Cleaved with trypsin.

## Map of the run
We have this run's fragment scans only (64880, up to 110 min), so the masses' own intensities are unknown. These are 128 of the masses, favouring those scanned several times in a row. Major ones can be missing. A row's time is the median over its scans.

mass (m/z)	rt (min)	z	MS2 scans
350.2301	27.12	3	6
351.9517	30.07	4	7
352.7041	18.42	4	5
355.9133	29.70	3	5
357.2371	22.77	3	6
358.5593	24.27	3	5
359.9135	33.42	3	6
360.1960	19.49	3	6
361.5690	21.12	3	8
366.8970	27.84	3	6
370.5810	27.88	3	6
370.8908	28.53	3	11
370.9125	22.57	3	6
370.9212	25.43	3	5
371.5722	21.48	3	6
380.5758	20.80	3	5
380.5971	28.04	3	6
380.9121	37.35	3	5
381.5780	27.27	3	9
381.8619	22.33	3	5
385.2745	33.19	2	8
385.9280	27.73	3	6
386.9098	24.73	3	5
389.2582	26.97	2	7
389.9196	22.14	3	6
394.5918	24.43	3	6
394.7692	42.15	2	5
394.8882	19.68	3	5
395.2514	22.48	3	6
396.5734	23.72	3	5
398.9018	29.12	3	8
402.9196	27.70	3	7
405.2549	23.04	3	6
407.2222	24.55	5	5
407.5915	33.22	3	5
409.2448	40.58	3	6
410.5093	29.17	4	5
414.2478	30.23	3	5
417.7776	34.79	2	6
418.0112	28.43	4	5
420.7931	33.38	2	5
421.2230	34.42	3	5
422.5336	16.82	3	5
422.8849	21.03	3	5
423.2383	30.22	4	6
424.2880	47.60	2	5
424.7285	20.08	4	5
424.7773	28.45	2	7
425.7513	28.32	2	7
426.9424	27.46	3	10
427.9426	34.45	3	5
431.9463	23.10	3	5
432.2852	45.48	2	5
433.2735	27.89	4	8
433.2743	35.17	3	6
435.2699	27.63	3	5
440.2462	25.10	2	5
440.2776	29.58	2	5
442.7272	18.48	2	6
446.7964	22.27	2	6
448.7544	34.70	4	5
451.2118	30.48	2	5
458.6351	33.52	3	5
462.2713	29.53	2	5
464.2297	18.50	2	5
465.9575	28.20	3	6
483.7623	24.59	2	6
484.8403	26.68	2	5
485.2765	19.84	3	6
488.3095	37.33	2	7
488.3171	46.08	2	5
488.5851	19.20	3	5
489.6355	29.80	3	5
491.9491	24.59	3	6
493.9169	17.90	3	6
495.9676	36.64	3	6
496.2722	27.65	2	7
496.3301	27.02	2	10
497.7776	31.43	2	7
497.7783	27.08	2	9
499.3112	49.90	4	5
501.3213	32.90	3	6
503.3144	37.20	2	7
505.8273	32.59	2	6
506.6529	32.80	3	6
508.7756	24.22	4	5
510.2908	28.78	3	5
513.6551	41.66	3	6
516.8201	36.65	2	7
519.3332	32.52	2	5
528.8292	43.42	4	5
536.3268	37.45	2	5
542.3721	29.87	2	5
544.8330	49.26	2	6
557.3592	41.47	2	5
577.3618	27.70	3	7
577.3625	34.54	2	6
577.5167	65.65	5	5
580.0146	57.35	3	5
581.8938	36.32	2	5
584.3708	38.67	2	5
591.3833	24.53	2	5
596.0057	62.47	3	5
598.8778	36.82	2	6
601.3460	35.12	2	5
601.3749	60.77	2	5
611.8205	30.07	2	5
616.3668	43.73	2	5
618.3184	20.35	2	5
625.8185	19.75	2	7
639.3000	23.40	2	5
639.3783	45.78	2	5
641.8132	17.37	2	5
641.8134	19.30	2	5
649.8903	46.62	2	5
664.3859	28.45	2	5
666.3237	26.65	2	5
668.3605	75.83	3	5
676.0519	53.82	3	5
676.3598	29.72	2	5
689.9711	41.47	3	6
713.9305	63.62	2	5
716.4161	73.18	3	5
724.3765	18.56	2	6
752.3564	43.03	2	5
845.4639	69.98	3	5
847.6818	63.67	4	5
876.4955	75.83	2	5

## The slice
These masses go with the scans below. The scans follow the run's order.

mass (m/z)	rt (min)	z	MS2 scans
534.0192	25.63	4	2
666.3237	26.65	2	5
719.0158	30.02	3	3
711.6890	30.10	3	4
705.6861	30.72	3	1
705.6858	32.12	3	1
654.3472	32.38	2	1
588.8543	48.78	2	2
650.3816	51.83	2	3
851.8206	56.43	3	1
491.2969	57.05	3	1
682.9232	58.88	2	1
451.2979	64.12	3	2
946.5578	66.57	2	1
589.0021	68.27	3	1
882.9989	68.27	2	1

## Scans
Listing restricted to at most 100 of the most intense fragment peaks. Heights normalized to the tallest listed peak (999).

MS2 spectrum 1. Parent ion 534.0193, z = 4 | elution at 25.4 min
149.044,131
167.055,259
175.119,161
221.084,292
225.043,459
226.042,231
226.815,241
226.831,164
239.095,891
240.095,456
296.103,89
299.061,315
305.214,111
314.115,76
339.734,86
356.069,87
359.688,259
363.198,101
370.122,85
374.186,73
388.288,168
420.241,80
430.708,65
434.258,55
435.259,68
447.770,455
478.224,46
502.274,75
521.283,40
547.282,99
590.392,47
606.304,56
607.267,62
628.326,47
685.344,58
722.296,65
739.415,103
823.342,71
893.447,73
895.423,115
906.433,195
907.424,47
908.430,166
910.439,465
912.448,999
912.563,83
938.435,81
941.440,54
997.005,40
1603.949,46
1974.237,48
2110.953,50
Proposed sequence: [TMTpro]-DDATGNK[TMTpro]TDEDSTR
Estimated probability: 90%
Assigned peaks:
m/z 175.12: y1
m/z 363.20: y3
m/z 478.22: y4
m/z 607.27: y5
m/z 722.30: y6
m/z 823.34: y7
m/z 628.33: y8^2
m/z 685.34: y9^2
m/z 420.24: b1
m/z 606.30: b3
m/z 305.21: cleaved tag

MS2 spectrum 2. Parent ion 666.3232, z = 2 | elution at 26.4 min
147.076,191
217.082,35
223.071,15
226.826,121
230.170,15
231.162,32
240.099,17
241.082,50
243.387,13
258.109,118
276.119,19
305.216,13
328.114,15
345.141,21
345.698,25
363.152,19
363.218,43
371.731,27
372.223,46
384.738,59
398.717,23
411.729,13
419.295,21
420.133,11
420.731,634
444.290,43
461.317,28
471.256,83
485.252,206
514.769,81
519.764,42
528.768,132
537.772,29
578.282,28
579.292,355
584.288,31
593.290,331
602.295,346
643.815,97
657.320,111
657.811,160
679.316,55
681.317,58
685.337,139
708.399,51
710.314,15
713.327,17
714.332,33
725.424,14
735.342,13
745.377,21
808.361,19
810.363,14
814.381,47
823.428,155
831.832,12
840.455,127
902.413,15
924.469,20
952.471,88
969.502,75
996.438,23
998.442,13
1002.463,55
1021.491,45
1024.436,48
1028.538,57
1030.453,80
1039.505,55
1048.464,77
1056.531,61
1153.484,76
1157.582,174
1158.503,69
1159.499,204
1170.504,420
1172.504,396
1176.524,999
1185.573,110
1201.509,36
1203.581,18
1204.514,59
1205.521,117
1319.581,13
Proposed sequence: [TMTpro]-RYTDESEQ
Estimated probability: 99%
Assigned peaks:
m/z 147.08: y1
m/z 276.12: y2
m/z 363.15: y3
m/z 461.32: b1
m/z 725.42: b3
m/z 840.46: b4
m/z 420.73: b4^2
m/z 969.50: b5
m/z 485.25: b5^2
m/z 1056.53: b6
m/z 528.77: b6^2
m/z 1185.57: b7
m/z 593.29: b7^2
m/z 258.11: y2-18
m/z 345.14: y3-18
m/z 708.40: b3-17
m/z 823.43: b4-17
m/z 411.73: b4-18^2
m/z 952.47: b5-17
m/z 1039.51: b6-17
m/z 519.76: b6-18^2
m/z 584.29: b7-18^2
m/z 1028.54: a6
m/z 1157.58: a7
m/z 657.32: prec-18^2
m/z 657.81: prec-17^2
m/z 305.22: cleaved tag

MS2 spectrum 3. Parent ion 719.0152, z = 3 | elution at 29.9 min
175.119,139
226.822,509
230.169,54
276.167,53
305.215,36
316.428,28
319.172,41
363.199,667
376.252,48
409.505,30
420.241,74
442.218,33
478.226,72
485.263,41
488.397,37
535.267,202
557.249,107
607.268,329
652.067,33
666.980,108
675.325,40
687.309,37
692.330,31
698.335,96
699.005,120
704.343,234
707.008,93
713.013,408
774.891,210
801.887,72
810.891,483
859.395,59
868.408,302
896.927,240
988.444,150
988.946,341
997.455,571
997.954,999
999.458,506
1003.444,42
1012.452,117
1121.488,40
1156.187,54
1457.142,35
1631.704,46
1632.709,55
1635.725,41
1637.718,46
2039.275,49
Compared with scan 1, the neutral mass is about 21.98 Da heavier. Shared peaks include that scan's b1, y1, y3, y4 and y5.
Proposed sequence: [TMTpro]-DDATGNK[TMTpro]TDEDSTR and a sodium ion in place of a proton (+21.982 Da), position not fixed by the fragments
Estimated probability: 90%
Assigned peaks:
m/z 175.12: y1
m/z 276.17: y2
m/z 363.20: y3
m/z 478.23: y4
m/z 607.27: y5
m/z 810.89: y12^2
m/z 868.41: y13^2
m/z 420.24: b1
m/z 535.27: b2
m/z 774.89: b9^2
m/z 896.93: b11^2
m/z 801.89: y12-18^2
m/z 859.40: y13-18^2
m/z 713.01: prec-18^3
m/z 305.22: cleaved tag

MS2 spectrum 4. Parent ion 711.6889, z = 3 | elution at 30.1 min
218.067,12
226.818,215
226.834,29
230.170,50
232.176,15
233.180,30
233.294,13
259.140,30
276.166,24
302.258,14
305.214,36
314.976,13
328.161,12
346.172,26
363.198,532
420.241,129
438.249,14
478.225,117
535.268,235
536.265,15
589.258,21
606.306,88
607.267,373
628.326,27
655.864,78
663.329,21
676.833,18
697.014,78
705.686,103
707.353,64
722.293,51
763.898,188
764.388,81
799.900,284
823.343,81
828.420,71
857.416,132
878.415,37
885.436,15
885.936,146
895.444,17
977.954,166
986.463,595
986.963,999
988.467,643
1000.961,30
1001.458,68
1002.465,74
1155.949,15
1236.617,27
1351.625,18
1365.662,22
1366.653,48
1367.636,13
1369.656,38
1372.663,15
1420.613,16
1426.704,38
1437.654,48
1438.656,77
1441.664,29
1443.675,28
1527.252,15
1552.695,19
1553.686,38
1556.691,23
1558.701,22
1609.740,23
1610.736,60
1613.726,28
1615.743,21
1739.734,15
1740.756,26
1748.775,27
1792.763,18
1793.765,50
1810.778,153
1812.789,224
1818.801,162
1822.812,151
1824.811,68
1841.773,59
Same neutral mass as scan 1, in a different charge state, but 5 min later. Shared peaks include scan 1's b1, b3, y3, y4, y5, y6, y7 and y8^2.
Proposed sequence: [TMTpro]-DDATGNK[TMTpro]TDEDSTR
Estimated probability: 99%
Assigned peaks:
m/z 276.17: y2
m/z 363.20: y3
m/z 478.23: y4
m/z 607.27: y5
m/z 722.29: y6
m/z 823.34: y7
m/z 628.33: y8^2
m/z 1426.70: y10
m/z 799.90: y12^2
m/z 857.42: y13^2
m/z 420.24: b1
m/z 535.27: b2
m/z 606.31: b3
m/z 707.35: b4
m/z 878.42: b6
m/z 655.86: b7^2
m/z 763.90: b9^2
m/z 828.42: b10^2
m/z 885.94: b11^2
m/z 259.14: y2-17
m/z 346.17: y3-17
m/z 589.26: y5-18
m/z 676.83: y9-17^2
m/z 705.69: prec-18^3
m/z 305.21: cleaved tag

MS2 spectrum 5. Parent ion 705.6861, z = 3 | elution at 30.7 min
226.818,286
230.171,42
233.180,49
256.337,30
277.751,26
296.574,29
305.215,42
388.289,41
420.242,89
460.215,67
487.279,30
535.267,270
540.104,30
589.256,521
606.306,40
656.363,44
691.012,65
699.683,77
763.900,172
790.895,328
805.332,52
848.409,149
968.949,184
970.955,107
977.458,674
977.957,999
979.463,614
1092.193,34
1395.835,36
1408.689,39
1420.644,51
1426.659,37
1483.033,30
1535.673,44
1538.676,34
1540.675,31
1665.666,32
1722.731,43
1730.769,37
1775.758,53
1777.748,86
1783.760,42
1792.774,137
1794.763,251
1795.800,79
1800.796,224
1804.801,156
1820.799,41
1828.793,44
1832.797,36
Proposed sequence: [TMTpro]-DDATGNK[TMTpro]TDED[Dehydrated]STR
Estimated probability: 35%
Close rivals: [TMTpro]-DDATGNK[TMTpro]TDEDST[Dehydrated]R (confidence 30%); [TMTpro]-DDATGNK[TMTpro]TDEDS[Dehydrated]TR (confidence 20%)
Assigned peaks under the best match:
m/z 460.22: y4
m/z 589.26: y5
m/z 805.33: y7
m/z 1408.69: y10
m/z 790.90: y12^2
m/z 848.41: y13^2
m/z 420.24: b1
m/z 535.27: b2
m/z 606.31: b3
m/z 763.90: b9^2
m/z 699.68: prec-18^3
m/z 305.22: cleaved tag

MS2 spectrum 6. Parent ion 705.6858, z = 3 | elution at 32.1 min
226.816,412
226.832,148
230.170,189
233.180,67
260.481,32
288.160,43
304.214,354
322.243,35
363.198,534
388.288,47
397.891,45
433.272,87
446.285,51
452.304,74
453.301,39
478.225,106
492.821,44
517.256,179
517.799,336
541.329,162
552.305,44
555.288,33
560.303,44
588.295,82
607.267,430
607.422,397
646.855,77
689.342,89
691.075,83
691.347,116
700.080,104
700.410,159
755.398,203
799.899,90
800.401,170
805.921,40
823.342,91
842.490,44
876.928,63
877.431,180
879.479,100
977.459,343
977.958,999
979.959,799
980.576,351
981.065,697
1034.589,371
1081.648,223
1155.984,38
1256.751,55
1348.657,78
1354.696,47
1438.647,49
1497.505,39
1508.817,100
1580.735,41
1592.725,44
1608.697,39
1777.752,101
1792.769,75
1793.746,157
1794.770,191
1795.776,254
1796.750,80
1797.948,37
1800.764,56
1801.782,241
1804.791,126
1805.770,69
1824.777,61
Proposed sequence: [TMTpro]-D[Dehydrated]DATGNK[TMTpro]TDEDSTR
Estimated probability: 45%
Close rivals: [TMTpro]-DD[Dehydrated]ATGNK[TMTpro]TDEDSTR (confidence 45%)
Assigned peaks under the best match:
m/z 363.20: y3
m/z 478.23: y4
m/z 607.27: y5
m/z 823.34: y7
m/z 799.90: y12^2
m/z 517.26: b2
m/z 588.30: b3
m/z 689.34: b4
m/z 646.86: b7^2
m/z 876.93: b11^2
m/z 560.30: a3
m/z 800.40: y12^2 M+1

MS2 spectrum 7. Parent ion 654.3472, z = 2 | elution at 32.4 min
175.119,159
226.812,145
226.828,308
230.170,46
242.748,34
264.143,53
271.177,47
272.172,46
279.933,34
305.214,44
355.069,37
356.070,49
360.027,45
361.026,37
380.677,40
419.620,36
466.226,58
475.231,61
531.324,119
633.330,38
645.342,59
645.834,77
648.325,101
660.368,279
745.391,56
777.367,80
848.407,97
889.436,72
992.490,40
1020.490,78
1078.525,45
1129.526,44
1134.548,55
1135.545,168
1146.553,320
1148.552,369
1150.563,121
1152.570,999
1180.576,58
Proposed sequence: [TMTpro]-NNDEATAIR
Estimated probability: 99%
Assigned peaks:
m/z 175.12: y1
m/z 531.32: y5
m/z 660.37: y6
m/z 889.44: y8
m/z 648.33: b3
m/z 777.37: b4
m/z 848.41: b5
m/z 1020.49: b7
m/z 271.18: y2-17
m/z 992.49: a7
m/z 645.34: prec-18^2
m/z 645.83: prec-17^2
m/z 305.21: cleaved tag

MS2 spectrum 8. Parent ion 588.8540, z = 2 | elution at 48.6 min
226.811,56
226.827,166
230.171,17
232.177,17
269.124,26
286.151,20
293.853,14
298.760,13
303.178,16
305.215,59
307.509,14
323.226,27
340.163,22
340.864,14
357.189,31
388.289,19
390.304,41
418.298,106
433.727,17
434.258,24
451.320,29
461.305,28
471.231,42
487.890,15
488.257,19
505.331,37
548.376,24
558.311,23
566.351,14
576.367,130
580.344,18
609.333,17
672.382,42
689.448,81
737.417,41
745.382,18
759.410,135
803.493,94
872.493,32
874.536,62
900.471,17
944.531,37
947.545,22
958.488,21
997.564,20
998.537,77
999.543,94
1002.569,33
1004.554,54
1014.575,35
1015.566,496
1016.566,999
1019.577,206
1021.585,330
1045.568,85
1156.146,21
Proposed sequence: [TMTpro]-ISALNAQR
Estimated probability: 50%
Close rivals: [TMTpro]-ISAINAQR (confidence 50%)
Assigned peaks under the best match:
m/z 303.18: y2
m/z 488.26: y4
m/z 672.38: y6
m/z 759.41: y7
m/z 418.30: b1
m/z 505.33: b2
m/z 576.37: b3
m/z 689.45: b4
m/z 803.49: b5
m/z 874.54: b6
m/z 286.15: y2-17
m/z 357.19: y3-17
m/z 471.23: y4-17
m/z 390.30: a1
m/z 548.38: a3
m/z 580.34: prec-17^2
m/z 305.22: cleaved tag

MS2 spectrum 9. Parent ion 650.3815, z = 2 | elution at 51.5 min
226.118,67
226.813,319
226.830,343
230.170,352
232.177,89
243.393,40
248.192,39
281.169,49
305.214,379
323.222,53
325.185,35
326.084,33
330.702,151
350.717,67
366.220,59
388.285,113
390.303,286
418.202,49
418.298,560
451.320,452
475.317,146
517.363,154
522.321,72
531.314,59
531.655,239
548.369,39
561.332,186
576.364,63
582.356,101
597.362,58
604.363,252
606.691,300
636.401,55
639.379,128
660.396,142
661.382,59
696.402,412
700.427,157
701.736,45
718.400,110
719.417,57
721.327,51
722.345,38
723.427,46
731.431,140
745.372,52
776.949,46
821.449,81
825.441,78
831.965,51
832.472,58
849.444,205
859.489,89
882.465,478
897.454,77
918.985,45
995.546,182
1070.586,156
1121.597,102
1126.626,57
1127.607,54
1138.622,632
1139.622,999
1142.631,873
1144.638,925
Proposed sequence: [TMTpro]-LGEGGMK[TMTpro]
Estimated probability: 99%
Assigned peaks:
m/z 451.32: y1
m/z 582.36: y2
m/z 639.38: y3
m/z 696.40: y4
m/z 825.44: y5
m/z 882.47: y6
m/z 418.30: b1
m/z 475.32: b2
m/z 604.36: b3
m/z 661.38: b4
m/z 718.40: b5
m/z 849.44: b6
m/z 390.30: a1
m/z 576.36: a3
m/z 821.45: a6
m/z 305.21: cleaved tag

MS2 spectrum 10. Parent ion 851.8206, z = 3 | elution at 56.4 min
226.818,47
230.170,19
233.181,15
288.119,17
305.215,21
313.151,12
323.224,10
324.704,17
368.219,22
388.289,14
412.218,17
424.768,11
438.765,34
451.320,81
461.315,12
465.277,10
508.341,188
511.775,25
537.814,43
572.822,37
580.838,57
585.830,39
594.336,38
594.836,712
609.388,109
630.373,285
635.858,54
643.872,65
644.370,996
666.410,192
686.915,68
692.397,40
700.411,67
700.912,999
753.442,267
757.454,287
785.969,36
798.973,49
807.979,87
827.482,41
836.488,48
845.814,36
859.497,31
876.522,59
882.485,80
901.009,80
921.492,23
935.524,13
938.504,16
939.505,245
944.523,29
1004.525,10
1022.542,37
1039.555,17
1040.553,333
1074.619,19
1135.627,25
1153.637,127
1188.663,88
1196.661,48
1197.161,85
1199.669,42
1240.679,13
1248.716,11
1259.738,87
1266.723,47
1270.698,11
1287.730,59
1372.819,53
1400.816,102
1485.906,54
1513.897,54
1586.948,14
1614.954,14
Proposed sequence: [TMTpro]-RVSQTPTNVLITGESGTGK[TMTpro]
Estimated probability: 99%
Assigned peaks:
m/z 451.32: y1
m/z 508.34: y2
m/z 609.39: y3
m/z 666.41: y4
m/z 753.44: y5
m/z 882.49: y6
m/z 939.51: y7
m/z 1040.55: y8
m/z 1153.64: y9
m/z 1266.72: y10
m/z 461.32: b1
m/z 876.52: b5
m/z 438.77: b5^2
m/z 1074.62: b7
m/z 537.81: b7^2
m/z 1188.66: b8
m/z 594.84: b8^2
m/z 1287.73: b9
m/z 644.37: b9^2
m/z 1400.82: b10
m/z 700.91: b10^2
m/z 1513.90: b11
m/z 757.45: b11^2
m/z 1614.95: b12
m/z 807.98: b12^2
m/z 836.49: b13^2
m/z 901.01: b14^2
m/z 944.52: b15^2
m/z 324.70: y4-18^2
m/z 368.22: y5-18^2
m/z 921.49: y7-18
m/z 1022.54: y8-18
m/z 511.78: y8-18^2
m/z 1135.63: y9-18
m/z 1248.72: y10-18
m/z 859.50: b5-17
m/z 585.83: b8-18^2
m/z 1270.70: b9-17
m/z 635.86: b9-17^2
m/z 692.40: b10-17^2
m/z 798.97: b12-18^2
m/z 827.48: b13-18^2
m/z 935.52: b15-18^2
m/z 1259.74: a9
m/z 1372.82: a10
m/z 1485.91: a11
m/z 1586.95: a12
m/z 845.81: prec-18^3
m/z 288.12: int TGE
m/z 313.15: int PTN
m/z 412.22: int PTNV
m/z 305.22: cleaved tag

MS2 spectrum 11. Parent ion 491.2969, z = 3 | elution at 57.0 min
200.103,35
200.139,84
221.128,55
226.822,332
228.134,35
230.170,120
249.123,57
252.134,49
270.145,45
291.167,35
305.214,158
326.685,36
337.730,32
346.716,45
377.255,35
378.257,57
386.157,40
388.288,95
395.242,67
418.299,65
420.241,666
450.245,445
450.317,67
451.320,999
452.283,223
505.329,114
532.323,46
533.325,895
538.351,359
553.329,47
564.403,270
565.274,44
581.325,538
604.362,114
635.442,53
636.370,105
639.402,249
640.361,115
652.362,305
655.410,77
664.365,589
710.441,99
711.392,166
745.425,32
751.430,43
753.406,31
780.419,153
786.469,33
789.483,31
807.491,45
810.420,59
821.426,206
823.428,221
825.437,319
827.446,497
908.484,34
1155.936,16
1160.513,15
Proposed sequence: [TMTpro]-FEAQQIK[TMTpro]
Estimated probability: 99%
Assigned peaks:
m/z 451.32: y1
m/z 564.40: y2
m/z 452.28: b1
m/z 581.33: b2
m/z 652.36: b3
m/z 780.42: b4
m/z 908.48: b5
m/z 553.33: a2
m/z 305.21: cleaved tag
Apparently also in the isolation window: [TMTpro]-DLMPATSK[TMTpro], charge 3, m/z 490.95; its peaks: b2 533.33, y2 538.35, y3 639.40, b3 664.37, y4 710.44, y5 807.49

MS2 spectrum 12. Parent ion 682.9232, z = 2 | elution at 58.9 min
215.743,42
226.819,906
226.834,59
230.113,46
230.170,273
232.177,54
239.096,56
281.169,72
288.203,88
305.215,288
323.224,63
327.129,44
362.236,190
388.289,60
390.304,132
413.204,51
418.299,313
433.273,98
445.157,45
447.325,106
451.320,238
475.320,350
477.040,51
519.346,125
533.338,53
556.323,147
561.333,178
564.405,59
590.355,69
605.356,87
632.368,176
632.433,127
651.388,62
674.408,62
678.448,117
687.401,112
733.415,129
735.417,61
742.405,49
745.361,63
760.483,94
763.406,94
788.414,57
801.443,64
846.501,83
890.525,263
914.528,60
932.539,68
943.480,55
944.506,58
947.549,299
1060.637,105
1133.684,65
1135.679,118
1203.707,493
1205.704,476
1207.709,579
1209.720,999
Proposed sequence: [TMTpro]-GLPDNLK[TMTpro]
Estimated probability: 95%
Assigned peaks:
m/z 451.32: y1
m/z 564.41: y2
m/z 678.45: y3
m/z 890.53: y5
m/z 362.24: b1
m/z 475.32: b2
m/z 687.40: b4
m/z 801.44: b5
m/z 914.53: b6
m/z 447.33: a2
m/z 674.41: prec-17^2
m/z 305.22: cleaved tag

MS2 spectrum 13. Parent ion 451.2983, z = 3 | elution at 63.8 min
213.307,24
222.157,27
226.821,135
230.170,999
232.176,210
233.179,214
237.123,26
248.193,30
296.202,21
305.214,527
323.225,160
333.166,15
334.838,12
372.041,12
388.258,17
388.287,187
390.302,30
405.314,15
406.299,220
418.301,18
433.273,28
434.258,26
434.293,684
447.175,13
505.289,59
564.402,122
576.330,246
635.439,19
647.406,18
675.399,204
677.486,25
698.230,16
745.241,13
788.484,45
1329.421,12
Proposed sequence: [TMTpro]-EAAVILK[TMTpro]
Estimated probability: 98%
Assigned peaks:
m/z 564.40: y2
m/z 677.49: y3
m/z 434.26: b1
m/z 505.29: b2
m/z 576.33: b3
m/z 675.40: b4
m/z 788.48: b5
m/z 434.29: y1-17
m/z 647.41: a4
m/z 305.21: cleaved tag

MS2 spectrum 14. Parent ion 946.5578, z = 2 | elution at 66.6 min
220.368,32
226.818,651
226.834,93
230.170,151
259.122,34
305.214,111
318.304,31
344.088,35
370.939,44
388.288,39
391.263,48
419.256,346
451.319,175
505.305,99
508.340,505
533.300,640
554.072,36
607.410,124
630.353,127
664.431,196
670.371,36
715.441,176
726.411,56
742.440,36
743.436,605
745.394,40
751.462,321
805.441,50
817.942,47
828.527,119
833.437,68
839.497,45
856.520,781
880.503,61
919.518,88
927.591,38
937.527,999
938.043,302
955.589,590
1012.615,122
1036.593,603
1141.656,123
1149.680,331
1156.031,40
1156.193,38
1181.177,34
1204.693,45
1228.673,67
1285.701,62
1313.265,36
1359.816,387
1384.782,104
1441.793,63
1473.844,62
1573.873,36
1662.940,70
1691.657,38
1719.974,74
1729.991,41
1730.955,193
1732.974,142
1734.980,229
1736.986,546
Proposed sequence: [TMTpro]-NNPLLVGESGVGK[TMTpro]
Estimated probability: 99%
Assigned peaks:
m/z 451.32: y1
m/z 508.34: y2
m/z 607.41: y3
m/z 664.43: y4
m/z 751.46: y5
m/z 880.50: y6
m/z 937.53: y7
m/z 1036.59: y8
m/z 1149.68: y9
m/z 1359.82: y11
m/z 1473.84: y12
m/z 419.26: b1
m/z 533.30: b2
m/z 630.35: b3
m/z 743.44: b4
m/z 856.52: b5
m/z 955.59: b6
m/z 1012.62: b7
m/z 1141.66: b8
m/z 1228.67: b9
m/z 1285.70: b10
m/z 1384.78: b11
m/z 1441.79: b12
m/z 919.52: y7-18
m/z 726.41: b4-17
m/z 839.50: b5-17
m/z 391.26: a1
m/z 505.31: a2
m/z 715.44: a4
m/z 828.53: a5
m/z 927.59: a6
m/z 938.04: prec-17^2
m/z 305.21: cleaved tag

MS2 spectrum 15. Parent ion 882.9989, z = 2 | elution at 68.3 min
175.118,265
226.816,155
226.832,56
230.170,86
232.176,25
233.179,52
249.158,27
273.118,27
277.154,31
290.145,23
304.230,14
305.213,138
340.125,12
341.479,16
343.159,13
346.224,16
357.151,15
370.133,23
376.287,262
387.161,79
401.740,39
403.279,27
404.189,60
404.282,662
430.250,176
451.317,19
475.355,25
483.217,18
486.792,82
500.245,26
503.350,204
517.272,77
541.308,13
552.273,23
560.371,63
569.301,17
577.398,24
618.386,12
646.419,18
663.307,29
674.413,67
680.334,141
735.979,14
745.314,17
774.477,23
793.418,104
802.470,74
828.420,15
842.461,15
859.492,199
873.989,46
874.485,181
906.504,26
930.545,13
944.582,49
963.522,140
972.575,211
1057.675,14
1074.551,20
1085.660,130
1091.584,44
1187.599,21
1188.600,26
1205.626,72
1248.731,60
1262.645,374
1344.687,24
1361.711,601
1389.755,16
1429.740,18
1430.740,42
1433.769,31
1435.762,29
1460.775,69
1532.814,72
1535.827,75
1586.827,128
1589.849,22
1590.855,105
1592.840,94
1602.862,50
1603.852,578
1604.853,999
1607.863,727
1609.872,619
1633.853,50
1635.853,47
Proposed sequence: [TMTpro]-VVGNQGIIYLNDR
Estimated probability: 99%
Assigned peaks:
m/z 175.12: y1
m/z 290.15: y2
m/z 404.19: y3
m/z 517.27: y4
m/z 680.33: y5
m/z 793.42: y6
m/z 906.50: y7
m/z 963.52: y8
m/z 1091.58: y9
m/z 1205.63: y10
m/z 1262.65: y11
m/z 1361.71: y12
m/z 404.28: b1
m/z 503.35: b2
m/z 560.37: b3
m/z 674.41: b4
m/z 802.47: b5
m/z 859.49: b6
m/z 972.58: b7
m/z 1085.66: b8
m/z 1248.73: b9
m/z 273.12: y2-17
m/z 387.16: y3-17
m/z 500.25: y4-17
m/z 663.31: y5-17
m/z 1074.55: y9-17
m/z 1188.60: y10-17
m/z 1344.69: y12-17
m/z 842.46: b6-17
m/z 376.29: a1
m/z 475.36: a2
m/z 646.42: a4
m/z 774.48: a5
m/z 944.58: a7
m/z 873.99: prec-18^2
m/z 874.49: prec-17^2
m/z 249.16: int IY-28
m/z 277.15: int IY
m/z 343.16: int LND
m/z 357.15: int GNQG
m/z 305.21: cleaved tag

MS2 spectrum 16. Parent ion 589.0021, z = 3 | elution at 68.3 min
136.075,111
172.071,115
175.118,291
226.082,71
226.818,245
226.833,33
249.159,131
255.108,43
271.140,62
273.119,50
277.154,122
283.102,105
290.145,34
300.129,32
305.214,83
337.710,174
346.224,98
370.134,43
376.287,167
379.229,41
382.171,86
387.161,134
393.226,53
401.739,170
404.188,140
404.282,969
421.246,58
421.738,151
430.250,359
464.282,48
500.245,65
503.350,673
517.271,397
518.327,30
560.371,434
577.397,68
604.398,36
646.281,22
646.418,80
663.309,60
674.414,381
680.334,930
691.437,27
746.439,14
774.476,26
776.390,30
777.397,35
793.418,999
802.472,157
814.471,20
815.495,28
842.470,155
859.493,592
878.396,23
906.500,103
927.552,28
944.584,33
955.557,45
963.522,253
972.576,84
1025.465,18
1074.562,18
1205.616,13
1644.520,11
The same neutral mass as scan 15, at another charge and at about the same time. The peaks in common include that scan's y2, y3, y4, y5, y6, y7, y8 and y10.
Proposed sequence: [TMTpro]-VVGNQGIIYLNDR
Estimated probability: 99%
Assigned peaks:
m/z 175.12: y1
m/z 290.15: y2
m/z 404.19: y3
m/z 517.27: y4
m/z 680.33: y5
m/z 793.42: y6
m/z 906.50: y7
m/z 963.52: y8
m/z 1205.62: y10
m/z 404.28: b1
m/z 503.35: b2
m/z 560.37: b3
m/z 674.41: b4
m/z 802.47: b5
m/z 859.49: b6
m/z 972.58: b7
m/z 273.12: y2-17
m/z 387.16: y3-17
m/z 500.25: y4-17
m/z 663.31: y5-17
m/z 776.39: y6-17
m/z 1074.56: y9-17
m/z 842.47: b6-17
m/z 955.56: b7-17
m/z 376.29: a1
m/z 646.42: a4
m/z 774.48: a5
m/z 944.58: a7
m/z 172.07: int GN
m/z 249.16: int IY-28
m/z 271.14: int VGN
m/z 277.15: int IY
m/z 300.13: int GNQ
m/z 136.08: imm(Y)
m/z 305.21: cleaved tag

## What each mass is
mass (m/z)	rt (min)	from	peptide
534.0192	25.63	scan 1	[TMTpro]-DDATGNK[TMTpro]TDEDSTR
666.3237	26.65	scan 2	[TMTpro]-RYTDESEQ
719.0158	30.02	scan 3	[TMTpro]-DDATGNK[TMTpro]TDEDSTR and a sodium ion in place of a proton (+21.982 Da), position not fixed by the fragments
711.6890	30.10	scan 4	[TMTpro]-DDATGNK[TMTpro]TDEDSTR
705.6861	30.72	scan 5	[TMTpro]-DDATGNK[TMTpro]TDED[Dehydrated]STR (site uncertain)
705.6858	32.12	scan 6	[TMTpro]-D[Dehydrated]DATGNK[TMTpro]TDEDSTR (site uncertain)
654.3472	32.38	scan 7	[TMTpro]-NNDEATAIR
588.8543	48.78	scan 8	[TMTpro]-ISALNAQR (I or L uncertain)
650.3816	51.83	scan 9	[TMTpro]-LGEGGMK[TMTpro]
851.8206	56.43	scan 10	[TMTpro]-RVSQTPTNVLITGESGTGK[TMTpro]
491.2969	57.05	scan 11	[TMTpro]-FEAQQIK[TMTpro]
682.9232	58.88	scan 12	[TMTpro]-GLPDNLK[TMTpro]
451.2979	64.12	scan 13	[TMTpro]-EAAVILK[TMTpro]
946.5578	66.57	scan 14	[TMTpro]-NNPLLVGESGVGK[TMTpro]
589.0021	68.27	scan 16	[TMTpro]-VVGNQGIIYLNDR
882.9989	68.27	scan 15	[TMTpro]-VVGNQGIIYLNDR